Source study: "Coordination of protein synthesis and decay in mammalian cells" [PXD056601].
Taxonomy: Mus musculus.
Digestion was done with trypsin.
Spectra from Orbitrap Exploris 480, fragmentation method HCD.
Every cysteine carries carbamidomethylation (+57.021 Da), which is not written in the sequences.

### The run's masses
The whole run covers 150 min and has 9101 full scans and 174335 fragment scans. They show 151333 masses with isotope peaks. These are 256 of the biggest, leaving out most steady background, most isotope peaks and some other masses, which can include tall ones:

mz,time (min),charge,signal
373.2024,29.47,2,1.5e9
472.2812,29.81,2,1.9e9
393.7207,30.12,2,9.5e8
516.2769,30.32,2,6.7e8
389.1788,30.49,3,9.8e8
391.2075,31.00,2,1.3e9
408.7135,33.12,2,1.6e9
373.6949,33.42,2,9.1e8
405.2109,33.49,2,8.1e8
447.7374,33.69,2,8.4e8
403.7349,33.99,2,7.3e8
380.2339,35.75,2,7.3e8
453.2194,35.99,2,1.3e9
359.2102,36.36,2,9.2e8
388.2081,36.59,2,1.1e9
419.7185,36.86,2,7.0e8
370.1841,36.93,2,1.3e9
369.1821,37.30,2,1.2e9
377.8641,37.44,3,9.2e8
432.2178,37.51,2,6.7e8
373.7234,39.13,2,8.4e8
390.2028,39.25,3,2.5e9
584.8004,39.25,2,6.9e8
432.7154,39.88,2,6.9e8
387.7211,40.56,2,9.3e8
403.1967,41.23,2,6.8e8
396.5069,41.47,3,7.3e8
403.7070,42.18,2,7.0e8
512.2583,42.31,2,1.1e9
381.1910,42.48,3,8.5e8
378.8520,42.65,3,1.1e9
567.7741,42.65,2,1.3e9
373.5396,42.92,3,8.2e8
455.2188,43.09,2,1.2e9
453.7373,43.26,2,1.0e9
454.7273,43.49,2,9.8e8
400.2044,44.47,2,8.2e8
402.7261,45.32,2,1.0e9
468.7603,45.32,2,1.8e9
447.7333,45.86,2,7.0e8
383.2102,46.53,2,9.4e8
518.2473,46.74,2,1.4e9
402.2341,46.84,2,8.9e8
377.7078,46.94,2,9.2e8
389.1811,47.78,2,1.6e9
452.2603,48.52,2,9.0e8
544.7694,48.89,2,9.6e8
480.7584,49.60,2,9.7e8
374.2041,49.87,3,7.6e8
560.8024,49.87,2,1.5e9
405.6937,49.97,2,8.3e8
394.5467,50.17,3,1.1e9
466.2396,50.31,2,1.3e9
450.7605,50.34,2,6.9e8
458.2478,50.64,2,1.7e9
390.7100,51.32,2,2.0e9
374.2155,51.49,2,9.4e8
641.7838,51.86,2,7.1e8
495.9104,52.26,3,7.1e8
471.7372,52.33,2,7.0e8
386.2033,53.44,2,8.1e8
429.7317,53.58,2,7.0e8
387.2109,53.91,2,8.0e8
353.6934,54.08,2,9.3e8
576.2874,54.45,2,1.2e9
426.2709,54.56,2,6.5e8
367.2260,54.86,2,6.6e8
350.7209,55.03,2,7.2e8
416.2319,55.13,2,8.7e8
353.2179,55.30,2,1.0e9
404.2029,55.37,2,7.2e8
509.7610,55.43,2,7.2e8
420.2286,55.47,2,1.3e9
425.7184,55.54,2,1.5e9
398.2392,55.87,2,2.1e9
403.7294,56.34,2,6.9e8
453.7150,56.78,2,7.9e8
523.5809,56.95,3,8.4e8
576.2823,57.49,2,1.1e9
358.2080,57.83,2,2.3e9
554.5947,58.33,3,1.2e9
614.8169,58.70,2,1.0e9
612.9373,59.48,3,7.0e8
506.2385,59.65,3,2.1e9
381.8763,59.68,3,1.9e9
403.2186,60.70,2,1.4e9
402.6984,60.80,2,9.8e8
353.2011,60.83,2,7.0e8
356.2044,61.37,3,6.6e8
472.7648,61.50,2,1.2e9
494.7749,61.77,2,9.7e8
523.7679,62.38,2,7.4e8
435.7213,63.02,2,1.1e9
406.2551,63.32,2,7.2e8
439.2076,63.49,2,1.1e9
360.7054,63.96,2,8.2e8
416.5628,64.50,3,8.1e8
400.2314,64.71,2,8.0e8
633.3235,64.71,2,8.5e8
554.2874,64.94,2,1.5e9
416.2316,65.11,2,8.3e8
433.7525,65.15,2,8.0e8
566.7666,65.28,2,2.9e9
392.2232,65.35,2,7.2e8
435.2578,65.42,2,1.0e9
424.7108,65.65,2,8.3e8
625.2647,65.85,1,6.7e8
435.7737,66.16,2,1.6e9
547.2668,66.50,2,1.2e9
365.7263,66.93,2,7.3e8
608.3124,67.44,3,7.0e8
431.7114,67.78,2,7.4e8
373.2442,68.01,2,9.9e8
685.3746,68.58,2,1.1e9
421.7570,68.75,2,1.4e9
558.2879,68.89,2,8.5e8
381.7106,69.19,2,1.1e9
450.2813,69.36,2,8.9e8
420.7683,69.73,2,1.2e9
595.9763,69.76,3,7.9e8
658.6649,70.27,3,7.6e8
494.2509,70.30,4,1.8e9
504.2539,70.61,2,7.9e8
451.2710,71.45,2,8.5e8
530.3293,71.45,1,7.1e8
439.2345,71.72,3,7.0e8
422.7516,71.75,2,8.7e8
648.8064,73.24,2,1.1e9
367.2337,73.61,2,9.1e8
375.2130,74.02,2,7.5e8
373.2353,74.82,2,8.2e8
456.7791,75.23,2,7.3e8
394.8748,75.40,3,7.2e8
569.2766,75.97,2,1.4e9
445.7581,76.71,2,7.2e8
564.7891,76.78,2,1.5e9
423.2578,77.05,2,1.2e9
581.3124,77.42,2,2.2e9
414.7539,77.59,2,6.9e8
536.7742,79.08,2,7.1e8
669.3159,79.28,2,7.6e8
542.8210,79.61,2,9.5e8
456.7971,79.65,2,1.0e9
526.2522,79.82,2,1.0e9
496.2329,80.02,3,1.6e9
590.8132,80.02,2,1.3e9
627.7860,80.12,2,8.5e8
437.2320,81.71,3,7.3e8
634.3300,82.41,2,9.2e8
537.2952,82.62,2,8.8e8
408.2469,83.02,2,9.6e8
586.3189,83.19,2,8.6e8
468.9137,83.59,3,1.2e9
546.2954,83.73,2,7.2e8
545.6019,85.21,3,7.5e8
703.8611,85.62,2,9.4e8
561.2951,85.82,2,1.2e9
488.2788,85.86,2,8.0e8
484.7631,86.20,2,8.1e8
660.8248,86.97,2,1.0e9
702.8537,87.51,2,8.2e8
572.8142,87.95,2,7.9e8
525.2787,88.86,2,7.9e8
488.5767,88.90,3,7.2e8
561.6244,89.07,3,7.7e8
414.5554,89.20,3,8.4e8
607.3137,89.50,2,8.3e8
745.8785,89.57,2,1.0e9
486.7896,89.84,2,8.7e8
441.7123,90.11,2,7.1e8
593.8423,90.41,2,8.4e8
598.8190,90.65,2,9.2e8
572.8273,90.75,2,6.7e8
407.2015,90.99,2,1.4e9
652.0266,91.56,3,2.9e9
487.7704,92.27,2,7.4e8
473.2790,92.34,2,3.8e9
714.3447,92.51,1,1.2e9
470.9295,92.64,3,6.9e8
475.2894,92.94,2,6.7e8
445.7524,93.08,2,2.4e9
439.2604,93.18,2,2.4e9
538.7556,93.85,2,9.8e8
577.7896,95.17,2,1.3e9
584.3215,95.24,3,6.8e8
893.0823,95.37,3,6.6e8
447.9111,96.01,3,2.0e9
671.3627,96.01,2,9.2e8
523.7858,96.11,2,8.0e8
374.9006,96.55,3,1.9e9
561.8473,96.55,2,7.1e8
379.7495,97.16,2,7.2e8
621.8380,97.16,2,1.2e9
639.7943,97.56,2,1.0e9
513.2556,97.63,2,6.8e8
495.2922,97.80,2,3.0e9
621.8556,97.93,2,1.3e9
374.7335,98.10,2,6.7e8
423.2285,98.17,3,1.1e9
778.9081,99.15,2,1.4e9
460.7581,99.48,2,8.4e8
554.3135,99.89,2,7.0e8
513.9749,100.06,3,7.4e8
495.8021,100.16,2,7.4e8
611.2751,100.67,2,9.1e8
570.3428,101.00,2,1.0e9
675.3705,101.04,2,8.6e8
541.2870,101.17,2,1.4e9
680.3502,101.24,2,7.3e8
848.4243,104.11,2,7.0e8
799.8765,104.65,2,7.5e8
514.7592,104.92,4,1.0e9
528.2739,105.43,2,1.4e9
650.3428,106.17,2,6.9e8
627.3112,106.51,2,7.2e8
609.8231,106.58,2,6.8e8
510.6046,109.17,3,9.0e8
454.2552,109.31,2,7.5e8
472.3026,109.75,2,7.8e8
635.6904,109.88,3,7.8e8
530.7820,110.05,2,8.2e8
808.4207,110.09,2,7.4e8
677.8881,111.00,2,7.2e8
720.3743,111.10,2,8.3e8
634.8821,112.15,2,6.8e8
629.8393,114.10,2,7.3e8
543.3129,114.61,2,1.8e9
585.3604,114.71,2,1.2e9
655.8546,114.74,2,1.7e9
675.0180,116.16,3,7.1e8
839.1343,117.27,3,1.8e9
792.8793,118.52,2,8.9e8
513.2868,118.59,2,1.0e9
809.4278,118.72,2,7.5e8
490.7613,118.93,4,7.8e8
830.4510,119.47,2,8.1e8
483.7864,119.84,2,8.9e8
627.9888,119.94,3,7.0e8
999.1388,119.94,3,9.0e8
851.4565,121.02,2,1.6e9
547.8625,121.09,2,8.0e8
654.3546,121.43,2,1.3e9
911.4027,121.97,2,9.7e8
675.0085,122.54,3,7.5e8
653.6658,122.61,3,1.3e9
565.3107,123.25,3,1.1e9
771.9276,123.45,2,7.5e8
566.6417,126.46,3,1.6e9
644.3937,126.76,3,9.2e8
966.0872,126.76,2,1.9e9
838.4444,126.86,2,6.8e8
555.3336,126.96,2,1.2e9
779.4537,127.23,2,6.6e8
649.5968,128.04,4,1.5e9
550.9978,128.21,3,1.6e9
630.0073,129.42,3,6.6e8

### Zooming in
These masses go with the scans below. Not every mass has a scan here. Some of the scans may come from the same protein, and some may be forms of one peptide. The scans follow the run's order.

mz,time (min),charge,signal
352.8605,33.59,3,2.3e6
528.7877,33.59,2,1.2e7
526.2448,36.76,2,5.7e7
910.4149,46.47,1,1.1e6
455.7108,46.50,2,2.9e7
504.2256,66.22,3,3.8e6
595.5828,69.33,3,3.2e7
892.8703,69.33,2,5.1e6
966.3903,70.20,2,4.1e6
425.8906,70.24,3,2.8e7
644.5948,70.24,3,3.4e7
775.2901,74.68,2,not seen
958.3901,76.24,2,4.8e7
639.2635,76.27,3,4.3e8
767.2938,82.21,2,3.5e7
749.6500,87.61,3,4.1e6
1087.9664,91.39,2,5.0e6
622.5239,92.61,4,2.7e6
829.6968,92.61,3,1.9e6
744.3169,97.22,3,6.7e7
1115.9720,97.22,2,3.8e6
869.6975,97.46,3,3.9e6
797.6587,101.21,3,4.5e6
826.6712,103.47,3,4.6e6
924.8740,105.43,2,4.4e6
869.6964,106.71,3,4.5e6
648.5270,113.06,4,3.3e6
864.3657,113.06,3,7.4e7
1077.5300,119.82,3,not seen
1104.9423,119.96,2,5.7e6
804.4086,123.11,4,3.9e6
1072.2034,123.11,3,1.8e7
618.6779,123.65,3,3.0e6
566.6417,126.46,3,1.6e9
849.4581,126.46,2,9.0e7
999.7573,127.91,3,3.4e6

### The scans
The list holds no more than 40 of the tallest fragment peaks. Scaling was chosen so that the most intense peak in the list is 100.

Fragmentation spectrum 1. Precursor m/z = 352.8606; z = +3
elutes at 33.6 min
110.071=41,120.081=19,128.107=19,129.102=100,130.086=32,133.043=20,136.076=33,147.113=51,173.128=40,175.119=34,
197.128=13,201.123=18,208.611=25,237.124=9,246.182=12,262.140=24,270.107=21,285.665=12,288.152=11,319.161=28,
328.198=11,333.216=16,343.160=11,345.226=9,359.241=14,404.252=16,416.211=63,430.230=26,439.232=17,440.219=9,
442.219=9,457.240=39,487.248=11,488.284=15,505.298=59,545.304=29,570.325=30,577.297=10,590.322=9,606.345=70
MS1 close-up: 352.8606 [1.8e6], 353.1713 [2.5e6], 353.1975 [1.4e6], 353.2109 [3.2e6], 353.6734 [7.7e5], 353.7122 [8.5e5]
Peak annotations: y1-H2O (129.10) | y1-NH3 (130.09) | y1 (147.11) | y4^2 (208.61) | y2 (262.14) | internal PGD (270.11) | b5^2 (285.67) | y3 (319.16) | b3 (328.20) | y4 (416.21) | b4-H2O (439.23) | b4 (457.24) | y5 (487.25) | b5 (570.33)
Candidates:
- KAQEIAPGDK: secure
Protein: Peptidyl-prolyl cis-trans isomerase D (Ppid, Q9CR16)

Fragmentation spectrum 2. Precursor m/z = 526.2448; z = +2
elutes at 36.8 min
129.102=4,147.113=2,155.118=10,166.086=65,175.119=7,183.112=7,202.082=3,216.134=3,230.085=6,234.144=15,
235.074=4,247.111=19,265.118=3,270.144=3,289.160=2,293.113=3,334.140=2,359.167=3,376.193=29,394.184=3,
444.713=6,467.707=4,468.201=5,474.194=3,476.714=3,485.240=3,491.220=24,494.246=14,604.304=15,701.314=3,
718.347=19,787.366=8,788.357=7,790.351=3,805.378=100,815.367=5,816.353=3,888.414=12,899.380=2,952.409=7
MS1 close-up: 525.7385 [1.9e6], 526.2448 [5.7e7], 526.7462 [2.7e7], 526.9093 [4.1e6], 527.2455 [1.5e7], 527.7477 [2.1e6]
Peak annotations: y1 (175.12) | b2-CH4SO (183.11) | internal SN (202.08) | internal M[Oxidation]S (235.07) | b2 (247.11) | b3-CH4SO (270.14) | y2 (289.16) | b3 (334.14) | y3-NH3 (359.17) | y3 (376.19) | y7-H2O^2 (394.18) | y8-CH4SO^2 (444.71) | y8-H2O^2 (467.71) | y8-NH3^2 (468.20) | y4-NH3 (474.19) | y8^2 (476.71) | y4 (491.22) | precursor-CH4SO^2 (494.25) | y5 (604.30) | y6-NH3 (701.31) | y6 (718.35) | y7-H2O (787.37) | y7-NH3 (788.36) | y7 (805.38) | y8-CH4SO (888.41) | y8 (952.41)
Candidates:
- VM[Oxidation]SNLDSNR: secure
Protein: Protein S100-A4 (S100a4, P07091)

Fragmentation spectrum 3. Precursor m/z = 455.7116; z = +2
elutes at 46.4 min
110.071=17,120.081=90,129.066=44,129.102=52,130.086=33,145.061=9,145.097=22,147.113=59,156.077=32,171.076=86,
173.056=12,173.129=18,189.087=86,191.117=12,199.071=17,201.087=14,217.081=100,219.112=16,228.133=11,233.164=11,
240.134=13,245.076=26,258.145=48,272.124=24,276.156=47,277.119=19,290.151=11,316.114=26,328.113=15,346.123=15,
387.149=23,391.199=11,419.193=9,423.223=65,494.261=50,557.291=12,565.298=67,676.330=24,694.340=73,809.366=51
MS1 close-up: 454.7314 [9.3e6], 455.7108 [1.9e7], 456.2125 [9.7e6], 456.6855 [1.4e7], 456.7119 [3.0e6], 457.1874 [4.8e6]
Peak annotations: imm(F) (120.08) | y1-H2O (129.10) | y1-NH3 (130.09) | y1 (147.11) | a2 (189.09) | internal AF-CO (191.12) | b2-H2O (199.07) | internal EA (201.09) | b2 (217.08) | internal AF (219.11) | internal DE (245.08) | y2-H2O (258.15) | internal EAA (272.12) | y2 (276.16) | internal FQ[Deamidated] (277.12) | internal AAF (290.15) | internal DEA (316.11) | b3-H2O (328.11) | b3 (346.12) | internal DEAA (387.15) | internal EAAF (419.19) | y3 (423.22) | y4 (494.26) | y5 (565.30) | y6-H2O (676.33) | y6 (694.34) | y7 (809.37)
Candidates:
- TDEAAFQ[Deamidated]K: secure
Protein: Protein S100-A4 (S100a4, P07091)

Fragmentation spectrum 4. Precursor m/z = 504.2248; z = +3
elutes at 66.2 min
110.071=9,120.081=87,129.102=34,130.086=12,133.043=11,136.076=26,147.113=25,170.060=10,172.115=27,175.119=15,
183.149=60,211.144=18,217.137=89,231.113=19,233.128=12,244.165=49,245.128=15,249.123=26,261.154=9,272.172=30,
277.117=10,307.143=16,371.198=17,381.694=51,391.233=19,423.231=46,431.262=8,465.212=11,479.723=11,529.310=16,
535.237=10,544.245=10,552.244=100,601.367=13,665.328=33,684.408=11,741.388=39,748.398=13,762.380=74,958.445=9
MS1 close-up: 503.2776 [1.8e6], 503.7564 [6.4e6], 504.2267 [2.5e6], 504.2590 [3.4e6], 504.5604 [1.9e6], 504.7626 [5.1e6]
Peak annotations: imm(F) (120.08) | imm(C(cam)) (133.04) | y1 (175.12) | a2 (249.12) | y2 (272.17) | b2 (277.12) | y6^2 (371.20) | y8^2 (479.72) | y4 (529.31) | y9-H2O^2 (535.24) | y9^2 (544.25) | y6 (741.39) | y8 (958.45)
Candidates:
- EFFEGCPDKEPR: secure
Protein: Protein S100-A4 (S100a4, P07091)

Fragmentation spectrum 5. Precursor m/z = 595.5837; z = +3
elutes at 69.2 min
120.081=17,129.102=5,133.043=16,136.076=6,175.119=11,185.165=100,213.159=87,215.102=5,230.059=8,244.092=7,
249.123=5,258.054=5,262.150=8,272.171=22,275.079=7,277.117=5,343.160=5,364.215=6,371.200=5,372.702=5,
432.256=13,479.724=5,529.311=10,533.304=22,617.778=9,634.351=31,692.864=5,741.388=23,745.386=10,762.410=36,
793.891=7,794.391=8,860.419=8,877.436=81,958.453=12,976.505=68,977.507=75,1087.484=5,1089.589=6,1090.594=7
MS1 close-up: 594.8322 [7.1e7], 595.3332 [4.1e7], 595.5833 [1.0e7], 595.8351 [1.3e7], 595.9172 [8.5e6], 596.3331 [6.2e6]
Against scan 4, the neutral mass is about 274.08 Da heavier. Shared peaks include scan 4's y1, y2, y4, y6, y6^2 and y8^2.
Peak annotations: imm(F) (120.08) | a1 (133.04) | y1 (175.12) | b2-NH3 (258.05) | y2 (272.17) | b2 (275.08) | y6^2 (371.20) | y8^2 (479.72) | y4 (529.31) | y10^2 (617.78) | y6 (741.39) | y9 (1087.48)
Candidates:
- CNEFFEGCPDKEPR: secure
Protein: Protein S100-A4 (S100a4, P07091)

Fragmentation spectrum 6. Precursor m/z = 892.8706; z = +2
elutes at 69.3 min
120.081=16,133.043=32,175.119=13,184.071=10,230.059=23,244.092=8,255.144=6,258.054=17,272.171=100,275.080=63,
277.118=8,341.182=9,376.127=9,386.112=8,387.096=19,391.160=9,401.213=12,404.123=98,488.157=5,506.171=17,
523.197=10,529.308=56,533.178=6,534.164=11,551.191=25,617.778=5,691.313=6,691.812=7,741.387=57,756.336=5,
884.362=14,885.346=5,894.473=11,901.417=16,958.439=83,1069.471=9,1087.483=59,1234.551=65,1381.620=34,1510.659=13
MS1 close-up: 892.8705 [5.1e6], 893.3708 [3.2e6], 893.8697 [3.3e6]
The same neutral mass as scan 5, at another charge and at about the same time. Shared peaks include that scan's b2, y1, y2, y4, y6, y9 and y10^2.
Peak annotations: imm(F) (120.08) | a1 (133.04) | y1 (175.12) | internal NE (244.09) | y2-NH3 (255.14) | b2-NH3 (258.05) | y2 (272.17) | b2 (275.08) | internal EF (277.12) | internal PDK (341.18) | a3 (376.13) | b3-H2O (386.11) | b3-NH3 (387.10) | internal NEF (391.16) | y3 (401.21) | b3 (404.12) | a4 (523.20) | y4 (529.31) | b4-H2O (533.18) | b4-NH3 (534.16) | b4 (551.19) | y10^2 (617.78) | y11^2 (691.31) | y11^2 isotope (691.81) | y6 (741.39) | precursor-NH3^2 (884.36) | y7 (901.42) | y8 (958.44) | y9-H2O (1069.47) | y9 (1087.48) | y10 (1234.55) | y11 (1381.62) | y12 (1510.66)
Candidates:
- CNEFFEGCPDKEPR: secure
Protein: Protein S100-A4 (S100a4, P07091)

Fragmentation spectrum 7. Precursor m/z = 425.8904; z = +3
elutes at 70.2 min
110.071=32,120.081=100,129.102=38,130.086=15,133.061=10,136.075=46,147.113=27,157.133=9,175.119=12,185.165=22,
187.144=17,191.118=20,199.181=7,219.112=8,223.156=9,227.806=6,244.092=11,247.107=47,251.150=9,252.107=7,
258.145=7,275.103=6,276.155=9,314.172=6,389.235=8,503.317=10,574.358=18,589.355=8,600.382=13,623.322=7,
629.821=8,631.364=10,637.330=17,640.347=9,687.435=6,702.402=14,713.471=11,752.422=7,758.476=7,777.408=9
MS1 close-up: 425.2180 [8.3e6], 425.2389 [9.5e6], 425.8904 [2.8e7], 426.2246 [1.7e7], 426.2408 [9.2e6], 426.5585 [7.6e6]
Peak annotations: y1-H2O (129.10) | y1-NH3 (130.09) | imm(Y) (136.08) | y1 (147.11) | b2-H2O (275.10) | y4 (503.32) | y5 (574.36) | y6 (687.44) | y7 (758.48)
Candidates:
- EYD[Dehydrated]QALADLKK: uncertain
- E[Dehydrated]YDQALADLKK: outside chance
Same sequence; the site is what is uncertain.
Protein: Peptidyl-prolyl cis-trans isomerase D (Ppid, Q9CR16)

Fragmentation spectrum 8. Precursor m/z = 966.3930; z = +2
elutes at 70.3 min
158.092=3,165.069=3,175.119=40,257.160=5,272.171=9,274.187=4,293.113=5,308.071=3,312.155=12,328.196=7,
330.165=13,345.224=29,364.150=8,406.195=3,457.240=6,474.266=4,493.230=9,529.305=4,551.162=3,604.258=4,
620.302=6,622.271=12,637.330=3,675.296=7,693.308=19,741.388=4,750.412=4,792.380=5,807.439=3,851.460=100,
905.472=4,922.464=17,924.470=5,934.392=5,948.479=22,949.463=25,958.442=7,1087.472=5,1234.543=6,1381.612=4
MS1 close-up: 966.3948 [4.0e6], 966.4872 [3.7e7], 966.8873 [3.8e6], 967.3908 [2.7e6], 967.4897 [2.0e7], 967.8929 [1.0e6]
Against scan 5, this peptide measures about 147.04 Da heavier. The peaks in common include that scan's y1, y2, y4, y6 and y9.
Peak annotations: y1-NH3 (158.09) | y1 (175.12) | y2 (272.17) | b2 (308.07) | y4 (529.31) | b4 (551.16) | y6 (741.39) | precursor-CH4SO^2 (934.39) | y8 (958.44) | y9 (1087.47) | y10 (1234.54) | y11 (1381.61)
Candidates:
- M[Oxidation]CNEFFEGCPDKEPR: secure
Protein: Protein S100-A4 (S100a4, P07091)

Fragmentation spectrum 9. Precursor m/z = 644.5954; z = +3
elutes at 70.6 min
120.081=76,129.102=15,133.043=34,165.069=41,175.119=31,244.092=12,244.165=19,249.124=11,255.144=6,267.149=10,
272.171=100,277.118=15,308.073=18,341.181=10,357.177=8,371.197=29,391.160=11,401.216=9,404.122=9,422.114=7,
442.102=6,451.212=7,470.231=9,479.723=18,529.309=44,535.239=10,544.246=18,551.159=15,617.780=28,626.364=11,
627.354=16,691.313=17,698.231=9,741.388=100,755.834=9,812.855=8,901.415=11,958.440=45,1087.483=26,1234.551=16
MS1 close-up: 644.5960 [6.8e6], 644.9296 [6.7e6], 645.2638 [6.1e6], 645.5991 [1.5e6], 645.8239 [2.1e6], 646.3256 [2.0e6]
Same neutral mass as scan 8, at another charge and at about the same time. Recurring here: scan 8's b4, y1, y2, y4, y6, y8, y9 and y10.
Peak annotations: imm(F) (120.08) | imm(C(cam)) (133.04) | y1 (175.12) | internal NE (244.09) | internal EF-CO (249.12) | y2-NH3 (255.14) | y2 (272.17) | internal EF (277.12) | b2 (308.07) | internal PDK (341.18) | y6^2 (371.20) | internal NEF (391.16) | y3 (401.22) | internal CNE (404.12) | b3 (422.11) | y7^2 (451.21) | y8^2 (479.72) | y4 (529.31) | y9-H2O^2 (535.24) | y9^2 (544.25) | b4 (551.16) | y10^2 (617.78) | y11^2 (691.31) | b5 (698.23) | y6 (741.39) | y12^2 (755.83) | y13^2 (812.86) | y7 (901.42) | y8 (958.44) | y9 (1087.48) | y10 (1234.55)
Candidates:
- M[Oxidation]CNEFFEGCPDKEPR: secure
Protein: Protein S100-A4 (S100a4, P07091)

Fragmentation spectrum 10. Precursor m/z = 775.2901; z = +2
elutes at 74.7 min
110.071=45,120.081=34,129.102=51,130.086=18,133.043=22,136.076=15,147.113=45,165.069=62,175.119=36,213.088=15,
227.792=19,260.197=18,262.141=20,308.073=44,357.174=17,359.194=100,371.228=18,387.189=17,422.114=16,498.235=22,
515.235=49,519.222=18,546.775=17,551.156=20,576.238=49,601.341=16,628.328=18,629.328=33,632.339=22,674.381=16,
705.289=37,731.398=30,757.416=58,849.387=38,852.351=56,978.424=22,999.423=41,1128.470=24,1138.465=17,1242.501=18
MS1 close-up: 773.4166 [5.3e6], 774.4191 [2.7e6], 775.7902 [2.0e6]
Against scan 9, this peptide measures about 382.20 Da lighter. The peaks in common include scan 9's b2, b3 and b4. Moved by the same mass: scan 9's y4 to 147.11 (y1 here), y6 to 359.19 (y3 here), y7 to 519.22 (y4 here), y8 to 576.24 (y5 here), y9 to 705.29 (y6 here).
Peak annotations: imm(F) (120.08) | y1-H2O (129.10) | y1-NH3 (130.09) | imm(C(cam)) (133.04) | y1 (147.11) | internal PD (213.09) | y2 (262.14) | b2 (308.07) | y3 (359.19) | b3 (422.11) | y4 (519.22) | b4 (551.16) | y5 (576.24) | y6 (705.29) | y7 (852.35) | y8 (999.42) | y9 (1128.47) | y10 (1242.50)
Candidates:
- M[Oxidation]CNEFFEGCPDK: secure
Protein: Protein S100-A4 (S100a4, P07091)

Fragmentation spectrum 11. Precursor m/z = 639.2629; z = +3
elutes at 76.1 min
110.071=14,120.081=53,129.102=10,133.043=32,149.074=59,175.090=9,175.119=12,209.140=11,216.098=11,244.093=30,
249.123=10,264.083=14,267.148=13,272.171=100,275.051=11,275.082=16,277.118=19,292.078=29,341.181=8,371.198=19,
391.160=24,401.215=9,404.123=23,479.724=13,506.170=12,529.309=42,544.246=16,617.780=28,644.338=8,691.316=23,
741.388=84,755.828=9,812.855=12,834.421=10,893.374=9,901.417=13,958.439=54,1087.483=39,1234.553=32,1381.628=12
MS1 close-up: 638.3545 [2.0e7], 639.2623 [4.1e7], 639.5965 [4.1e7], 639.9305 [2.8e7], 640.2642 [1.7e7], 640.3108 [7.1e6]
Against scan 9, the neutral mass is about 16.00 Da lighter. Recurring here: scan 9's y8^2, y9, y9^2, y10, y10^2, y11^2, y12^2 and y13^2. Shifted by that mass: scan 9's b2 to 292.08.
Peak annotations: imm(F) (120.08) | imm(C(cam)) (133.04) | y1 (175.12) | internal NE-CO (216.10) | internal NE (244.09) | internal EF-CO (249.12) | a2 (264.08) | y2 (272.17) | internal CN (275.08) | internal EF (277.12) | b2 (292.08) | internal PDK (341.18) | y6^2 (371.20) | internal NEF (391.16) | y3 (401.22) | internal CNE (404.12) | y8^2 (479.72) | y4 (529.31) | y9^2 (544.25) | y10^2 (617.78) | y5 (644.34) | y11^2 (691.32) | y6 (741.39) | y12^2 (755.83) | y13^2 (812.86) | y7 (901.42) | y8 (958.44) | y9 (1087.48) | y10 (1234.55) | y11 (1381.63)
Candidates:
- MCNEFFEGCPDKEPR: secure
Protein: Protein S100-A4 (S100a4, P07091)

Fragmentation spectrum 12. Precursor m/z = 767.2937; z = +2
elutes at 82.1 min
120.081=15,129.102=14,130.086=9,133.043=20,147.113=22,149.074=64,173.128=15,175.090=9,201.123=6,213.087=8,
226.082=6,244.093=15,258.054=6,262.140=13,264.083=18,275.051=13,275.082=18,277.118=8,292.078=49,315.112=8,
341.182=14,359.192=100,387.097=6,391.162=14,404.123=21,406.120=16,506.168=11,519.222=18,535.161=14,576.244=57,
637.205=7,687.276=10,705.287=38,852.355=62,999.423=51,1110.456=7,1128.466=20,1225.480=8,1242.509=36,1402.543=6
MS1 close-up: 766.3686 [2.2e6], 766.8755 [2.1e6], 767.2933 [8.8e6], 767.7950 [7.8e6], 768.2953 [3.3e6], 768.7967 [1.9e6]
Compared with scan 10, this peptide measures about 15.99 Da lighter. Recurring here: that scan's y3, y4, y5, y6, y7, y8, y9 and y10. Moved by the same mass: scan 10's b2 to 292.08, b3 to 406.12, b4 to 535.16.
Peak annotations: imm(F) (120.08) | y1-H2O (129.10) | y1-NH3 (130.09) | imm(C(cam)) (133.04) | y1 (147.11) | internal PD (213.09) | internal NE-H2O (226.08) | internal NE (244.09) | y2 (262.14) | a2 (264.08) | internal CN (275.08) | internal EF (277.12) | b2 (292.08) | internal GCP (315.11) | y3-H2O (341.18) | y3 (359.19) | internal NEF (391.16) | internal CNE (404.12) | b3 (406.12) | y4 (519.22) | b4 (535.16) | y5 (576.24) | y6-H2O (687.28) | y6 (705.29) | y7 (852.36) | y8 (999.42) | y9-H2O (1110.46) | y9 (1128.47) | y10-NH3 (1225.48) | y10 (1242.51) | y11 (1402.54)
Candidates:
- MCNEFFEGCPDK: secure
Protein: Protein S100-A4 (S100a4, P07091)

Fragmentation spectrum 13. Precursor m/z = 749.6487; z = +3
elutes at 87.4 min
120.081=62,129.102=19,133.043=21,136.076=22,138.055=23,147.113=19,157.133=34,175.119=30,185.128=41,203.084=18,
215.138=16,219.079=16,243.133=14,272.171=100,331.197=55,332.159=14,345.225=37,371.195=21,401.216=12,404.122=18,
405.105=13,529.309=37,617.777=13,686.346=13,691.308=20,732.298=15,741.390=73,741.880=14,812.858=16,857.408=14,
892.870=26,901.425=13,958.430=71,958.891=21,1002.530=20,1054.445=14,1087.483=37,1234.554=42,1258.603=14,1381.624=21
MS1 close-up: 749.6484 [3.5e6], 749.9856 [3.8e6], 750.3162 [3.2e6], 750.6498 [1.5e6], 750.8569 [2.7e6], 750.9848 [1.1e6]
Relative to scan 8, the neutral mass is about 315.15 Da heavier. Recurring here: scan 8's y1, y2, y4, y6, y8, y9, y10 and y11.
Peak annotations: imm(F) (120.08) | imm(C(cam)) (133.04) | a2 (157.13) | y1 (175.12) | b2 (185.13) | internal AM[Oxidation] (219.08) | y2 (272.17) | b3 (332.16) | y6^2 (371.20) | y3 (401.22) | internal CNE (404.12) | y4 (529.31) | y10^2 (617.78) | y11^2 (691.31) | y6 (741.39) | y13^2 (812.86) | y14^2 (892.87) | y7 (901.43) | y8 (958.43) | y9 (1087.48) | y10 (1234.55) | y11 (1381.62)
Candidates:
- IAM[Oxidation]MCNEFFEGCPDKEPR: favoured
- IAMM[Oxidation]CNEFFEGCPDKEPR: outside chance
Same sequence; the site is what is uncertain.
Protein: Protein S100-A4 (S100a4, P07091)

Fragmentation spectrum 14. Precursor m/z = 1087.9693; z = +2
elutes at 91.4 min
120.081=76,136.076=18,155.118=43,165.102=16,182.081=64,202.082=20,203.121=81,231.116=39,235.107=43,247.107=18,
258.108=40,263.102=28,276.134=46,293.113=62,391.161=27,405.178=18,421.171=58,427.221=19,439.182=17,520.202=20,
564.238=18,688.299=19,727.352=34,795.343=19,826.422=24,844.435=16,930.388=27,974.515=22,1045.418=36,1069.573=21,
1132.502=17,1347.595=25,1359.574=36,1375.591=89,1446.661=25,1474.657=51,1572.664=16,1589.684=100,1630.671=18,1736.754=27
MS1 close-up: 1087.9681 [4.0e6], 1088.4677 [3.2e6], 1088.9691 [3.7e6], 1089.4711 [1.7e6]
Peak annotations: imm(F) (120.08) | imm(Y) (136.08) | y1 (182.08) | internal SN (202.08) | a2 (203.12) | b2 (231.12) | internal DF-CO (235.11) | internal QE (258.11) | internal DF (263.10) | internal FQ (276.13) | y2-H2O (293.11) | internal DFQ (391.16) | internal FQE (405.18) | y3-H2O (421.17) | y3 (439.18) | internal DFQE (520.20) | b12^2 (688.30) | b14^2 (795.34) | b10 (1132.50) | a12 (1347.60) | b12 (1375.59) | a13 (1446.66) | b13 (1474.66) | b14-NH3 (1572.66) | b14 (1589.68) | y13 (1630.67) | b15 (1736.75)
Candidates:
- VMSNLDSNRDNEVDFQEY: probable
Protein: Protein S100-A4 (S100a4, P07091)

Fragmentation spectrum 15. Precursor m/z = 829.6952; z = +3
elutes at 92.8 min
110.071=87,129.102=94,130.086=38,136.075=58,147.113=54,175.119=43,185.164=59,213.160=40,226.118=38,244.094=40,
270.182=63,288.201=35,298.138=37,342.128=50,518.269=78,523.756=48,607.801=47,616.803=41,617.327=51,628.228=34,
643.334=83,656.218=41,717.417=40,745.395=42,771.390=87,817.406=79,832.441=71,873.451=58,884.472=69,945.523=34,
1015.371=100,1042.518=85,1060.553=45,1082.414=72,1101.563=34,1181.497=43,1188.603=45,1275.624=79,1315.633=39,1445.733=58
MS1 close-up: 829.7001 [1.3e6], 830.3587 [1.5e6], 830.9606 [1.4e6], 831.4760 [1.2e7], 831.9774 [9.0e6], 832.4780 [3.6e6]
Peak annotations: imm(H) (110.07) | y1-H2O (129.10) | y1-NH3 (130.09) | y1 (147.11) | internal PED (342.13) | y6 (717.42) | y7 (832.44) | y8 (945.52) | b10 (1015.37) | y9 (1060.55)
Candidates:
- DGSGDSHPDFPEDADIDLKDVDK: probable
Protein: Peptidyl-prolyl cis-trans isomerase D (Ppid, Q9CR16)

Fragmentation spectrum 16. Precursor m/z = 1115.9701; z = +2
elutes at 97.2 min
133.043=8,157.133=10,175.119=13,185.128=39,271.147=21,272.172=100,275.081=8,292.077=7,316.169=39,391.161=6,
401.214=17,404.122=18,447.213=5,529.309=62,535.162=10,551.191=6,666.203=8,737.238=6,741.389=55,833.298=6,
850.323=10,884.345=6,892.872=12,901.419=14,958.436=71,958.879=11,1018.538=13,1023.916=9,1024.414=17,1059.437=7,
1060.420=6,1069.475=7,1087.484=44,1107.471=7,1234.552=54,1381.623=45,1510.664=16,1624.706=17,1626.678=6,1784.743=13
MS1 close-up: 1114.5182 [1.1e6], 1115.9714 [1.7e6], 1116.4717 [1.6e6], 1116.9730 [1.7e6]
Against scan 11, the neutral mass is about 315.16 Da heavier. Shared peaks include that scan's y3, y4, y6, y7, y8, y9, y10 and y11.
Peak annotations: imm(C(cam)) (133.04) | a2 (157.13) | y1 (175.12) | b2 (185.13) | y2 (272.17) | internal CN (275.08) | internal MC (292.08) | b3 (316.17) | internal NEF (391.16) | y3 (401.21) | internal CNE (404.12) | b4 (447.21) | y4 (529.31) | internal MCNE (535.16) | internal CNEF (551.19) | y6 (741.39) | b7-NH3 (833.30) | b7 (850.32) | y14^2 (892.87) | y7 (901.42) | y8 (958.44) | y16^2 (1023.92) | y16^2 isotope (1024.41) | y17^2 (1059.44) | y9-H2O (1069.48) | y9 (1087.48) | y10 (1234.55) | y11 (1381.62) | y12 (1510.66) | y13 (1624.71) | y14 (1784.74)
Candidates:
- IAMMCNEFFEGCPDKEPR: secure
Protein: Protein S100-A4 (S100a4, P07091)

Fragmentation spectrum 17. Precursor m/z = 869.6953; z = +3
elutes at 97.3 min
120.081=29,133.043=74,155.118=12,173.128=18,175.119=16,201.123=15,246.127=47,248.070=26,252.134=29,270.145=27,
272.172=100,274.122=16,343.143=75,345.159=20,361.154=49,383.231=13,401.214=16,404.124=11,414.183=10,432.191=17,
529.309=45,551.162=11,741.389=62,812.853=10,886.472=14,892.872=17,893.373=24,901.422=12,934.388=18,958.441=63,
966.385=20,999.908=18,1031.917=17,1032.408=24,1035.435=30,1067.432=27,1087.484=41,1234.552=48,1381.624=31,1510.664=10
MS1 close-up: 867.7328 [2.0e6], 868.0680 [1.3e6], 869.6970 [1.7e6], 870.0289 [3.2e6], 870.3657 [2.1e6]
Against scan 8, the neutral mass is about 675.29 Da heavier. Shared peaks include that scan's y1, y2, y4, y6, y8, y9, y10 and y11.
Peak annotations: imm(F) (120.08) | imm(C(cam)) (133.04) | a2 (173.13) | y1 (175.12) | b2 (201.12) | internal CI-CO (246.13) | internal SC (248.07) | y2 (272.17) | internal CI (274.12) | b3-H2O (343.14) | internal CIA (345.16) | b3 (361.15) | y3 (401.21) | internal CNE (404.12) | internal SCIA (432.19) | y4 (529.31) | internal M[Oxidation]CNE (551.16) | y6 (741.39) | y13^2 (812.85) | y14^2 (892.87) | y14^2 isotope (893.37) | y7 (901.42) | y15-CH4SO^2 (934.39) | y8 (958.44) | y15^2 (966.39) | y16-CH4SO^2 (999.91) | y16^2 (1031.92) | y17-CH4SO^2 (1035.44) | y17^2 (1067.43) | y9 (1087.48) | y10 (1234.55) | y11 (1381.62) | y12 (1510.66)
Candidates:
- LSCIAMM[Oxidation]CNEFFEGCPDKEPR: probable
- LSCIAM[Oxidation]MCNEFFEGCPDKEPR: outside chance
Same sequence; the site is what is uncertain.
Protein: Protein S100-A4 (S100a4, P07091)

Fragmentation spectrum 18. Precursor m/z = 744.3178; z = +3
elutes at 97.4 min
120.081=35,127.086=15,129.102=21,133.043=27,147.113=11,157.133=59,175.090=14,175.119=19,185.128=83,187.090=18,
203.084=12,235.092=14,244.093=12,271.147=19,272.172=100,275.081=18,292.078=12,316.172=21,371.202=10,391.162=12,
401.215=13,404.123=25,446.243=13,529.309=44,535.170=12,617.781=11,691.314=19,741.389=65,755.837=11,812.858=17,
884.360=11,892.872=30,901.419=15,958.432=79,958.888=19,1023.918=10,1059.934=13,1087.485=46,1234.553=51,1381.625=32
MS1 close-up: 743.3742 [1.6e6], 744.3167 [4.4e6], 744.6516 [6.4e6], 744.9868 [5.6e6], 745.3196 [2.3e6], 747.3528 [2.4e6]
Same neutral mass as scan 16, at another charge and at about the same time. The peaks in common include that scan's y4, y6, y7, y9, y10, y11, y14^2 and y16^2.
Peak annotations: imm(F) (120.08) | imm(C(cam)) (133.04) | a2 (157.13) | internal AM-CO (175.09) | y1 (175.12) | b2 (185.13) | internal AM (203.08) | internal NE (244.09) | y2 (272.17) | internal CN (275.08) | internal MC (292.08) | b3 (316.17) | y6^2 (371.20) | internal NEF (391.16) | y3 (401.22) | internal CNE (404.12) | y4 (529.31) | y10^2 (617.78) | y11^2 (691.31) | y6 (741.39) | y12^2 (755.84) | y13^2 (812.86) | y14-NH3^2 (884.36) | y14^2 (892.87) | y7 (901.42) | y16^2 (1023.92) | y9 (1087.49) | y10 (1234.55) | y11 (1381.63)
Candidates:
- IAMMCNEFFEGCPDKEPR: secure
Protein: Protein S100-A4 (S100a4, P07091)

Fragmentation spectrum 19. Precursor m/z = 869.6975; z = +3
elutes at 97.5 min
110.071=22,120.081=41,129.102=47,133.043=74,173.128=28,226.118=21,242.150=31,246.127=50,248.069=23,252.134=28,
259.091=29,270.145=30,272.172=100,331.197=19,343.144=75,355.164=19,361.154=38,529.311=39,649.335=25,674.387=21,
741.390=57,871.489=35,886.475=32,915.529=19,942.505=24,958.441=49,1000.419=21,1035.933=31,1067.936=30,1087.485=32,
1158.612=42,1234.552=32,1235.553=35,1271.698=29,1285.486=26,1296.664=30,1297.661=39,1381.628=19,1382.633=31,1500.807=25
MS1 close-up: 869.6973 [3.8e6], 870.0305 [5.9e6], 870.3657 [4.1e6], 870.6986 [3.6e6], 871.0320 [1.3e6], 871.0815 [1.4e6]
Same precursor as scan 17 and at about the same time. A modification may sit on another residue here, which would move the fragments between the two sites. Recurring here: scan 17's b3, y2, y4, y6, y8, y9, y10 and y11.
Peak annotations: imm(F) (120.08) | imm(C(cam)) (133.04) | a2 (173.13) | y2 (272.17) | b3-H2O (343.14) | b3 (361.15) | y4 (529.31) | y6 (741.39) | y8 (958.44) | y9 (1087.49) | y10 (1234.55) | y10 isotope (1235.55) | y11 (1381.63) | y11 isotope (1382.63)
Candidates:
- LSCIAM[Oxidation]MCNEFFEGCPDKEPR: uncertain
- LSCIAMM[Oxidation]CNEFFEGCPDKEPR: uncertain
Same sequence; the site is what is uncertain.
Protein: Protein S100-A4 (S100a4, P07091)

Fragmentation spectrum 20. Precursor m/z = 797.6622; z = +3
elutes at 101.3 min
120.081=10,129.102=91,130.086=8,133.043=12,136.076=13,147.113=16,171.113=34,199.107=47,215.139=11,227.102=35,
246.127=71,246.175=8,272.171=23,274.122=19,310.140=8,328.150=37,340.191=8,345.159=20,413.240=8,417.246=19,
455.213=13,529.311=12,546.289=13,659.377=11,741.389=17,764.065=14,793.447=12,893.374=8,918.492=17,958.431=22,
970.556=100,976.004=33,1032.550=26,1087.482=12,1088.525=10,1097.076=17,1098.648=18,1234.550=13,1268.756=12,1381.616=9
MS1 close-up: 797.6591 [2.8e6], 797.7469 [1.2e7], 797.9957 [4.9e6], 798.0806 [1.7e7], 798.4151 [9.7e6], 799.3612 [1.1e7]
Relative to scan 18, the neutral mass is about 160.03 Da heavier. The peaks in common include that scan's y2, y4, y6, y9, y10 and y11. Moved by the same mass: that scan's b2 to 345.16 (b3 here).
Peak annotations: imm(F) (120.08) | a1 (133.04) | a2 (246.13) | y2 (272.17) | b2 (274.12) | b3 (345.16) | y4 (529.31) | y6 (741.39) | y8 (958.43) | y9 (1087.48) | y10 (1234.55) | y11 (1381.62)
Candidates:
- CIAMMCNEFFEGCPDKEPR: secure
Protein: Protein S100-A4 (S100a4, P07091)

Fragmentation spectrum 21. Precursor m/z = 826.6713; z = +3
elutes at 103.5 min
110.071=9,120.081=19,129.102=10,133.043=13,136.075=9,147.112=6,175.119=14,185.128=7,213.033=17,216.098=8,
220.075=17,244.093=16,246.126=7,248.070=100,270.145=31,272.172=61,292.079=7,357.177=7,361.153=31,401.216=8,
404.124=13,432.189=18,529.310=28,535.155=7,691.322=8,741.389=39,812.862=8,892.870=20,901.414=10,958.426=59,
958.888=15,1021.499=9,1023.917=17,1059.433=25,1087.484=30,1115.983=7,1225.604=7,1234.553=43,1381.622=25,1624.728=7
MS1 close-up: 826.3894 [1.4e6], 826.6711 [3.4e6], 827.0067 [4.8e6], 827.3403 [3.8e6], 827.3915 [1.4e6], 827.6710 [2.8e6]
Relative to scan 20, the neutral mass is about 87.03 Da heavier. Recurring here: that scan's y2, y4, y6, y8, y9, y10 and y11. Shifted by that mass: scan 20's b2 to 361.15 (b3 here), b3 to 432.19 (b4 here).
Peak annotations: imm(F) (120.08) | imm(C(cam)) (133.04) | y1 (175.12) | internal IA (185.13) | internal NE-CO (216.10) | a2 (220.08) | internal NE (244.09) | b2 (248.07) | y2 (272.17) | internal MC (292.08) | b3 (361.15) | y3 (401.22) | internal CNE (404.12) | b4 (432.19) | y4 (529.31) | y11^2 (691.32) | y6 (741.39) | y13^2 (812.86) | y14^2 (892.87) | y7 (901.41) | y8 (958.43) | y16^2 (1023.92) | y17^2 (1059.43) | y9 (1087.48) | y18^2 (1115.98) | y10 (1234.55) | y11 (1381.62) | y13 (1624.73)
Candidates:
- SCIAMMCNEFFEGCPDKEPR: secure
Protein: Protein S100-A4 (S100a4, P07091)

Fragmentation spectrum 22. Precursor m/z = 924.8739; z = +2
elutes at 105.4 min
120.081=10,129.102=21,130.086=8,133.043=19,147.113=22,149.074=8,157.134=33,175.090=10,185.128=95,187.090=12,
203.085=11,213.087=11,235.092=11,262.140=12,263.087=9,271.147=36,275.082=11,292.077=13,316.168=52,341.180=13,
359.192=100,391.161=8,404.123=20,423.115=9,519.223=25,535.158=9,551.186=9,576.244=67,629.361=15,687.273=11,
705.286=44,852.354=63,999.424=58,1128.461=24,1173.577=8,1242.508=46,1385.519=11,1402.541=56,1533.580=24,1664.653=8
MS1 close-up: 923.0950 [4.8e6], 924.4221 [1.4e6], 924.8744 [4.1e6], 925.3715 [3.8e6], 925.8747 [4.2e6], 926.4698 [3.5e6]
Relative to scan 12, this peptide measures about 315.16 Da heavier. Recurring here: scan 12's y4, y5, y6, y7, y8, y9, y10 and y11.
Peak annotations: imm(F) (120.08) | y1-H2O (129.10) | y1-NH3 (130.09) | imm(C(cam)) (133.04) | y1 (147.11) | a2 (157.13) | internal AM-CO (175.09) | b2 (185.13) | internal AM (203.09) | internal PD (213.09) | internal MM-CO (235.09) | y2 (262.14) | internal MM (263.09) | internal CN (275.08) | internal MC (292.08) | b3 (316.17) | y3-H2O (341.18) | y3 (359.19) | internal NEF (391.16) | internal CNE (404.12) | internal MMC (423.12) | y4 (519.22) | y5 (576.24) | y6-H2O (687.27) | y6 (705.29) | y7 (852.35) | y8 (999.42) | y9 (1128.46) | y10 (1242.51) | y11-NH3 (1385.52) | y11 (1402.54) | y12 (1533.58)
Candidates:
- IAMMCNEFFEGCPDK: secure
Protein: Protein S100-A4 (S100a4, P07091)

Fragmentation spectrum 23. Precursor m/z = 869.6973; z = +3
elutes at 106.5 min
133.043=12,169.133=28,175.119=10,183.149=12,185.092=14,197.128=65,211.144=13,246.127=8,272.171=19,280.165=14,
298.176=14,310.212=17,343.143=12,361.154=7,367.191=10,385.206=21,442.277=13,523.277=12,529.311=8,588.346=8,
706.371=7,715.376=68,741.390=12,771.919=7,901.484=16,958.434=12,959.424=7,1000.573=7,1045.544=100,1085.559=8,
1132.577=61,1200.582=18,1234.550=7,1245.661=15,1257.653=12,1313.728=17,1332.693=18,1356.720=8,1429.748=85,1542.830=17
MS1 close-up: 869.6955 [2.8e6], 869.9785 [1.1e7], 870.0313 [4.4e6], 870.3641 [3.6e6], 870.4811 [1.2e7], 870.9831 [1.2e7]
The same precursor as scan 17, but 9 min later. A modification may sit on another residue here, which would move the fragments between the two sites. The peaks in common include scan 17's b3, y1, y2, y4, y6, y8 and y10.
Peak annotations: imm(C(cam)) (133.04) | y1 (175.12) | y2 (272.17) | b3-H2O (343.14) | b3 (361.15) | y4 (529.31) | y6 (741.39) | y8 (958.43) | y10 (1234.55)
Candidates:
- LSCIAM[Oxidation]MCNEFFEGCPDKEPR: uncertain
- LSCIAMM[Oxidation]CNEFFEGCPDKEPR: uncertain
Same sequence; the site is what is uncertain.
Protein: Protein S100-A4 (S100a4, P07091)

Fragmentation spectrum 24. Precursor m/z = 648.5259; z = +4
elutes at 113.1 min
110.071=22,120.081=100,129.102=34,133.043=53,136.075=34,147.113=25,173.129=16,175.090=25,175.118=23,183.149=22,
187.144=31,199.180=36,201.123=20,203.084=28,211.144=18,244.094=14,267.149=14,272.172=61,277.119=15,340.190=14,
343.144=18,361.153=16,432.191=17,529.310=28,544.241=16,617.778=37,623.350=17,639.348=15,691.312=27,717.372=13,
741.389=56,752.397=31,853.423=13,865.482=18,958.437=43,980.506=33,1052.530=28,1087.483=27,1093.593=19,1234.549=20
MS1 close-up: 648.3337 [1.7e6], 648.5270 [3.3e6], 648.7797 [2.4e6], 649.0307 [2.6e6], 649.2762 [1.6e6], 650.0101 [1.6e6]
Compared with scan 17, the neutral mass is about 15.99 Da lighter. Recurring here: that scan's b3, y1, y2, y4, y6, y8, y9 and y10.
Peak annotations: imm(F) (120.08) | imm(C(cam)) (133.04) | a2 (173.13) | internal AM-CO (175.09) | y1 (175.12) | b2 (201.12) | internal AM (203.08) | internal NE (244.09) | y2 (272.17) | internal EF (277.12) | b3-H2O (343.14) | b3 (361.15) | internal SCIA (432.19) | y4 (529.31) | y9^2 (544.24) | y10^2 (617.78) | y11^2 (691.31) | y6 (741.39) | y8 (958.44) | y9 (1087.48) | y10 (1234.55)
Candidates:
- LSCIAMMCNEFFEGCPDKEPR: secure
Protein: Protein S100-A4 (S100a4, P07091)

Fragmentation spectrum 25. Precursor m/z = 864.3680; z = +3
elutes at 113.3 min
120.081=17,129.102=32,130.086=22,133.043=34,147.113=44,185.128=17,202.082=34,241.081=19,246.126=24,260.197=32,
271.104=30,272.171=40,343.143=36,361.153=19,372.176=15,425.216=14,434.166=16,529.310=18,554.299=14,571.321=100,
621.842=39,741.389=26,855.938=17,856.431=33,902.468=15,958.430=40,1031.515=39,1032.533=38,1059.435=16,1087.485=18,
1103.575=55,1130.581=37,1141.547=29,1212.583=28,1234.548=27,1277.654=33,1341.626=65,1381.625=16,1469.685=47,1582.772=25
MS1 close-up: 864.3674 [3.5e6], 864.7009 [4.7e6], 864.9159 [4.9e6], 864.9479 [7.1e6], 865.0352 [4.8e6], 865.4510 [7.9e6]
Same neutral mass as scan 24, at another charge and at about the same time. Shared peaks include scan 24's b3, y2, y4, y6, y8, y9 and y10.
Peak annotations: imm(F) (120.08) | imm(C(cam)) (133.04) | y2 (272.17) | b3-H2O (343.14) | b3 (361.15) | y4 (529.31) | y6 (741.39) | y8 (958.43) | y17^2 (1059.44) | y9 (1087.49) | y10 (1234.55) | y11 (1381.63)
Candidates:
- LSCIAMMCNEFFEGCPDKEPR: probable
Protein: Protein S100-A4 (S100a4, P07091)

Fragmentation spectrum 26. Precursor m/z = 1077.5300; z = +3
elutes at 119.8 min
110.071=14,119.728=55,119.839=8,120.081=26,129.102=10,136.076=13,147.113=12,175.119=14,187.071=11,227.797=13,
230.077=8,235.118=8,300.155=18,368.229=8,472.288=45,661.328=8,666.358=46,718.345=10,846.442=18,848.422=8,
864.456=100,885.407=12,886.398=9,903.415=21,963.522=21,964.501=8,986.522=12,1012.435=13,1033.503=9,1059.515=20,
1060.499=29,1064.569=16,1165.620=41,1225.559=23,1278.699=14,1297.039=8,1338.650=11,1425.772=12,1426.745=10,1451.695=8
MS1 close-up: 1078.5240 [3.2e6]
Peak annotations: imm(H) (110.07) | imm(F) (120.08) | y1-H2O (129.10) | y1 (147.11) | b2 (187.07) | internal PH (235.12) | b3 (300.16) | internal PTPHLD (661.33) | y6 (666.36) | b7 (718.35) | y8-H2O (846.44) | y8 (864.46) | b9-H2O (885.41) | b9-NH3 (886.40) | b9 (903.42) | y9 (963.52) | y10 (1064.57) | y11 (1165.62) | y12 (1278.70) | y13 (1425.77)
Candidates:
- EGLLSM[Oxidation]ANAGPNTNGSQFFITTVPTPHLDGK: probable
Protein: Peptidyl-prolyl cis-trans isomerase D (Ppid, Q9CR16)

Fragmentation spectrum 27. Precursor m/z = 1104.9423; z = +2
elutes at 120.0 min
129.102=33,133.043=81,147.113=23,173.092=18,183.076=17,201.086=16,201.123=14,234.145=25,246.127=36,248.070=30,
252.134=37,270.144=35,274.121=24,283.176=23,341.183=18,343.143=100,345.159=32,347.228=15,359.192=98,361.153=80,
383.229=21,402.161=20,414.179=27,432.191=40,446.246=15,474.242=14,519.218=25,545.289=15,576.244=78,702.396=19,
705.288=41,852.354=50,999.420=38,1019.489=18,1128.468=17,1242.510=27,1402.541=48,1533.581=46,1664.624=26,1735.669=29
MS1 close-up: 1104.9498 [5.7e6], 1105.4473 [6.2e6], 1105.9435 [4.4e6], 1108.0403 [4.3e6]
Against scan 22, this peptide measures about 360.14 Da heavier. Shared peaks include scan 22's y5, y6, y7, y8, y9, y10, y11 and y12.
Peak annotations: y1-H2O (129.10) | imm(C(cam)) (133.04) | y1 (147.11) | b2 (201.12) | internal CI-CO (246.13) | internal SC (248.07) | internal CI (274.12) | y3-H2O (341.18) | b3-H2O (343.14) | internal CIA (345.16) | y3 (359.19) | b3 (361.15) | internal SCIA (432.19) | a4 (446.25) | b4 (474.24) | y4 (519.22) | y5 (576.24) | y6 (705.29) | y7 (852.35) | y8 (999.42) | y9 (1128.47) | y10 (1242.51) | y11 (1402.54) | y12 (1533.58) | y13 (1664.62) | y14 (1735.67)
Candidates:
- LSCIAMMCNEFFEGCPDK: secure
Protein: Protein S100-A4 (S100a4, P07091)

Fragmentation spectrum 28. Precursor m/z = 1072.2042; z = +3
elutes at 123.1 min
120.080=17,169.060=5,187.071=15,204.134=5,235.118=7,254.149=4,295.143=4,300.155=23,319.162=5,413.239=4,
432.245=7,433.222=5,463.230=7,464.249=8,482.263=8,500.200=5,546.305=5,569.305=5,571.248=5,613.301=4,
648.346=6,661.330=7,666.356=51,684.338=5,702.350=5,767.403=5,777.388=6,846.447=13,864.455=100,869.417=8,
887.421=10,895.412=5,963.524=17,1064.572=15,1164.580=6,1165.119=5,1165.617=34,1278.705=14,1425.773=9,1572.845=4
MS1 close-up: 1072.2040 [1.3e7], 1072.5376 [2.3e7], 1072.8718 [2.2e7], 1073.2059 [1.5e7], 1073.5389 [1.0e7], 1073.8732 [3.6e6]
Compared with scan 26, this peptide measures about 15.98 Da lighter. Recurring here: scan 26's b3, y6, y8, y9, y10, y11, y12 and y13. Shifted by that mass: scan 26's b9 to 887.42.
Peak annotations: imm(F) (120.08) | b2-H2O (169.06) | b2 (187.07) | y2 (204.13) | internal PH (235.12) | internal FF (295.14) | b3 (300.16) | y3 (319.16) | b4 (413.24) | y4 (432.25) | internal PTPH (433.22) | internal PHLD (463.23) | y9^2 (482.26) | internal PTPHL (546.31) | y5 (569.31) | internal PNTNGS (571.25) | b6-H2O (613.30) | y6-H2O (648.35) | internal PTPHLD (661.33) | y6 (666.36) | b7-H2O (684.34) | b7 (702.35) | y7 (767.40) | y8-H2O (846.45) | y8 (864.46) | b9-H2O (869.42) | b9 (887.42) | y9 (963.52) | y10 (1064.57) | y22^2 (1164.58) | y11 (1165.62) | y12 (1278.71) | y13 (1425.77) | y14 (1572.85)
Candidates:
- EGLLSMANAGPNTNGSQFFITTVPTPHLDGK: secure
Protein: Peptidyl-prolyl cis-trans isomerase D (Ppid, Q9CR16)

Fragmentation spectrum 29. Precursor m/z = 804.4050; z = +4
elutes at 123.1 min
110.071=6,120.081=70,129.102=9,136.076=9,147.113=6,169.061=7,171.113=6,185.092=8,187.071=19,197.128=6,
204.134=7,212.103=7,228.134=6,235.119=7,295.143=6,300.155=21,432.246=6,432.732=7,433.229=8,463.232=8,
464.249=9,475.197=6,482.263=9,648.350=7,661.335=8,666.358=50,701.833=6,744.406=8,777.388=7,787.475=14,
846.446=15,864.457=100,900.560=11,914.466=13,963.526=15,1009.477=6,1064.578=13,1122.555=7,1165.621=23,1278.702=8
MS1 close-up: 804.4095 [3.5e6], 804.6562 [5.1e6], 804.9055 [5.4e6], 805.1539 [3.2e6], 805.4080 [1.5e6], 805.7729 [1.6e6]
The same neutral mass as scan 28, at another charge and at about the same time. Recurring here: that scan's y4, y6, y8, y9, y9^2, y10, y11 and y12.
Peak annotations: imm(H) (110.07) | imm(F) (120.08) | y1-H2O (129.10) | y1 (147.11) | b2-H2O (169.06) | internal GL (171.11) | b2 (187.07) | internal VP (197.13) | y2 (204.13) | internal PN (212.10) | internal PH (235.12) | internal FF (295.14) | b3 (300.16) | y4 (432.25) | y8^2 (432.73) | y8^2 isotope (433.23) | internal PHLD (463.23) | y9^2 (482.26) | y6-H2O (648.35) | internal PTPHLD (661.34) | y6 (666.36) | y8-H2O (846.45) | y8 (864.46) | y17-NH3^2 (914.47) | y9 (963.53) | y10 (1064.58) | y11 (1165.62) | y12 (1278.70)
Candidates:
- EGLLSMANAGPNTNGSQFFITTVPTPHLDGK: probable
Protein: Peptidyl-prolyl cis-trans isomerase D (Ppid, Q9CR16)

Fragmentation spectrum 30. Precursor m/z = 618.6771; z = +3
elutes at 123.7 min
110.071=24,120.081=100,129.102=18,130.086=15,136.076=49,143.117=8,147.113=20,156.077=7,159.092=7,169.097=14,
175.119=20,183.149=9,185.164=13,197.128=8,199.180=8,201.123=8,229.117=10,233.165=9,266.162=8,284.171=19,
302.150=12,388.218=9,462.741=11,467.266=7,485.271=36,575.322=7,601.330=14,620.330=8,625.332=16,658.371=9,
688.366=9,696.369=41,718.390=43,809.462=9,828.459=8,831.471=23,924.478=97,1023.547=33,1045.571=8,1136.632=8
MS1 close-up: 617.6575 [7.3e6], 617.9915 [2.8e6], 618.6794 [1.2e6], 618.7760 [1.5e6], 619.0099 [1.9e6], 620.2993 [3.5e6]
Peak annotations: imm(H) (110.07) | imm(F) (120.08) | y1-H2O (129.10) | y1-NH3 (130.09) | y1 (147.11) | b3-H2O^2 (175.12) | internal LD-CO (201.12) | internal LD (229.12) | y2-H2O (266.16) | y2 (284.17) | b8^2 (462.74) | b5 (625.33) | b6 (696.37) | y6 (718.39) | b7 (809.46) | y7 (831.47) | b8 (924.48) | b9 (1023.55) | y9 (1045.57) | b10 (1136.63)
Candidates:
- RPLEEALDVIVSTFHK: secure
Protein: Protein S100-A4 (S100a4, P07091)

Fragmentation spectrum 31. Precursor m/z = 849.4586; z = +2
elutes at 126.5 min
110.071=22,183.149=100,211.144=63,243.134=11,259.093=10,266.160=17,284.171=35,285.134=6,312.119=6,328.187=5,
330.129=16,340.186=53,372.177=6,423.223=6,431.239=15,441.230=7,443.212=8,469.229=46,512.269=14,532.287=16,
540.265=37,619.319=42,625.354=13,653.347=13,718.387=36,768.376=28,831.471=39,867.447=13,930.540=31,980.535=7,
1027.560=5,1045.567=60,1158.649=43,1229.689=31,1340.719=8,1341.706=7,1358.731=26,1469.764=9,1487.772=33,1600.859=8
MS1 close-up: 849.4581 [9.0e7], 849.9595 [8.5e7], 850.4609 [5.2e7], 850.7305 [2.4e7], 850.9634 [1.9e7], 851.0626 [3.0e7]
Against scan 30, the neutral mass is about 156.11 Da lighter. Recurring here: that scan's y2, y6, y7 and y9. Moved by the same mass: that scan's b5 to 469.23 (b4 here), b6 to 540.27 (b5 here), b7 to 653.35 (b6 here), b8 to 768.38 (b7 here), b9 to 867.45 (b8 here).
Peak annotations: imm(H) (110.07) | a2 (183.15) | b2 (211.14) | internal LE (243.13) | internal EE (259.09) | y2-H2O (266.16) | y2 (284.17) | internal FH (285.13) | internal EEA-H2O (312.12) | internal LDV (328.19) | internal EEA (330.13) | b3 (340.19) | internal LEE (372.18) | y3 (431.24) | a4 (441.23) | internal LEEA (443.21) | b4 (469.23) | a5 (512.27) | y4 (532.29) | b5 (540.27) | y5 (619.32) | a6 (625.35) | b6 (653.35) | y6 (718.39) | b7 (768.38) | y7 (831.47) | b8 (867.45) | y8 (930.54) | b9 (980.54) | y9-H2O (1027.56) | y9 (1045.57) | y10 (1158.65) | y11 (1229.69) | y12-H2O (1340.72) | y12-NH3 (1341.71) | y12 (1358.73) | y13-H2O (1469.76) | y13 (1487.77) | y14 (1600.86)
Candidates:
- PLEEALDVIVSTFHK: secure
Protein: Protein S100-A4 (S100a4, P07091)

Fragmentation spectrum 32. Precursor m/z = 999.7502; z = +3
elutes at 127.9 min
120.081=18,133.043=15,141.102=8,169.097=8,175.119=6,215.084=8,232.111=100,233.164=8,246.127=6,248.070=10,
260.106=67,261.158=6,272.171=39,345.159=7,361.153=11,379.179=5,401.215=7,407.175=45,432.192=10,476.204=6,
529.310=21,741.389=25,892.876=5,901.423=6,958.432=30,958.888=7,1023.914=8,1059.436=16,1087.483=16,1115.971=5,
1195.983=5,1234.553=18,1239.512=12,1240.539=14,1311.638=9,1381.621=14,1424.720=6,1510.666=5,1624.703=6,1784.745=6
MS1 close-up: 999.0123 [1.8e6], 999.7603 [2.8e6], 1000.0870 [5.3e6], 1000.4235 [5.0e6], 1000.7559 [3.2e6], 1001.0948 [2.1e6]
Relative to scan 25, this peptide measures about 406.15 Da heavier. Recurring here: that scan's y2, y4, y6, y8, y9, y10, y11 and y17^2.
Peak annotations: imm(F) (120.08) | a1 (133.04) | y1 (175.12) | a2 (232.11) | internal FL-CO (233.16) | internal SC (248.07) | b2 (260.11) | internal FL (261.16) | y2 (272.17) | internal CIA (345.16) | internal LSC (361.15) | a3 (379.18) | y3 (401.22) | b3 (407.18) | internal SCIA (432.19) | y4 (529.31) | y6 (741.39) | y14^2 (892.88) | y7 (901.42) | y8 (958.43) | y16^2 (1023.91) | y17^2 (1059.44) | y9 (1087.48) | y18^2 (1115.97) | y19^2 (1195.98) | y10 (1234.55) | y20^2 (1239.51) | y11 (1381.62) | y12 (1510.67) | y13 (1624.70) | y14 (1784.75)
Candidates:
- CVFLSCIAMMCNEFFEGCPDKEPR: secure
Protein: Protein S100-A4 (S100a4, P07091)

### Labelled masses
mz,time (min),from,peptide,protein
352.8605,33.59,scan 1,KAQEIAPGDK,Ppid
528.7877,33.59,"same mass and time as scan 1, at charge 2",KAQEIAPGDK,Ppid
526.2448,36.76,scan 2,VM[Oxidation]SNLDSNR,S100a4
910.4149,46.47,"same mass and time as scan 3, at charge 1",TDEAAFQ[Deamidated]K,S100a4
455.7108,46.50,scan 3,TDEAAFQ[Deamidated]K,S100a4
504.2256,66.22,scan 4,EFFEGCPDKEPR,S100a4
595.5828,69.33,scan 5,CNEFFEGCPDKEPR,S100a4
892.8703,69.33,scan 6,CNEFFEGCPDKEPR,S100a4
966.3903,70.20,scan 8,M[Oxidation]CNEFFEGCPDKEPR,S100a4
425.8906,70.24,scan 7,EYD[Dehydrated]QALADLKK (site uncertain),Ppid
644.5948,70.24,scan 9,M[Oxidation]CNEFFEGCPDKEPR,S100a4
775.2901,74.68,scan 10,M[Oxidation]CNEFFEGCPDK,S100a4
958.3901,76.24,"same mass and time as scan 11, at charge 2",MCNEFFEGCPDKEPR,S100a4
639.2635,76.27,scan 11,MCNEFFEGCPDKEPR,S100a4
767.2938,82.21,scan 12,MCNEFFEGCPDK,S100a4
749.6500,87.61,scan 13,IAM[Oxidation]MCNEFFEGCPDKEPR (site uncertain),S100a4
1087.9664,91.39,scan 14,VMSNLDSNRDNEVDFQEY,S100a4
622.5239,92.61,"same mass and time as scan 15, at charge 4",DGSGDSHPDFPEDADIDLKDVDK,Ppid
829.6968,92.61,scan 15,DGSGDSHPDFPEDADIDLKDVDK,Ppid
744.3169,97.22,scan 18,IAMMCNEFFEGCPDKEPR,S100a4
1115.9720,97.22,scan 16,IAMMCNEFFEGCPDKEPR,S100a4
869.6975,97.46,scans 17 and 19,LSCIAMM[Oxidation]CNEFFEGCPDKEPR (site uncertain),S100a4
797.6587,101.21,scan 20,CIAMMCNEFFEGCPDKEPR,S100a4
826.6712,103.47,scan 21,SCIAMMCNEFFEGCPDKEPR,S100a4
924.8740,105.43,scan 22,IAMMCNEFFEGCPDK,S100a4
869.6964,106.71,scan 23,LSCIAM[Oxidation]MCNEFFEGCPDKEPR (site uncertain),S100a4
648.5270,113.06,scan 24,LSCIAMMCNEFFEGCPDKEPR,S100a4
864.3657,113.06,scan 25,LSCIAMMCNEFFEGCPDKEPR,S100a4
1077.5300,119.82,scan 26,EGLLSM[Oxidation]ANAGPNTNGSQFFITTVPTPHLDGK,Ppid
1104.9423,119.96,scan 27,LSCIAMMCNEFFEGCPDK,S100a4
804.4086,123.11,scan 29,EGLLSMANAGPNTNGSQFFITTVPTPHLDGK,Ppid
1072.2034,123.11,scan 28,EGLLSMANAGPNTNGSQFFITTVPTPHLDGK,Ppid
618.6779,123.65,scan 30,RPLEEALDVIVSTFHK,S100a4
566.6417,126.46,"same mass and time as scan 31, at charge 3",PLEEALDVIVSTFHK,S100a4
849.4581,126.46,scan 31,PLEEALDVIVSTFHK,S100a4
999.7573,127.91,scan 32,CVFLSCIAMMCNEFFEGCPDKEPR,S100a4

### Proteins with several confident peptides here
- Scans 1, 7, 15, 26, 28 and 29: 4 peptides of Peptidyl-prolyl cis-trans isomerase D (Ppid, Q9CR16). These scans cover residues 115-145, 196-218 and 322-341 of its 370 residues.
- Scans 2, 3, 4, 5, 6, 8, 9, 10, 11, 12, 13, 14, 16, 17, 18, 19, 20, 21, 22, 23, 24, 25, 27, 30, 31 and 32: 16 peptides of Protein S100-A4 (S100a4, P07091). These scans cover residues 3-18 and 50-99 of its 101 residues.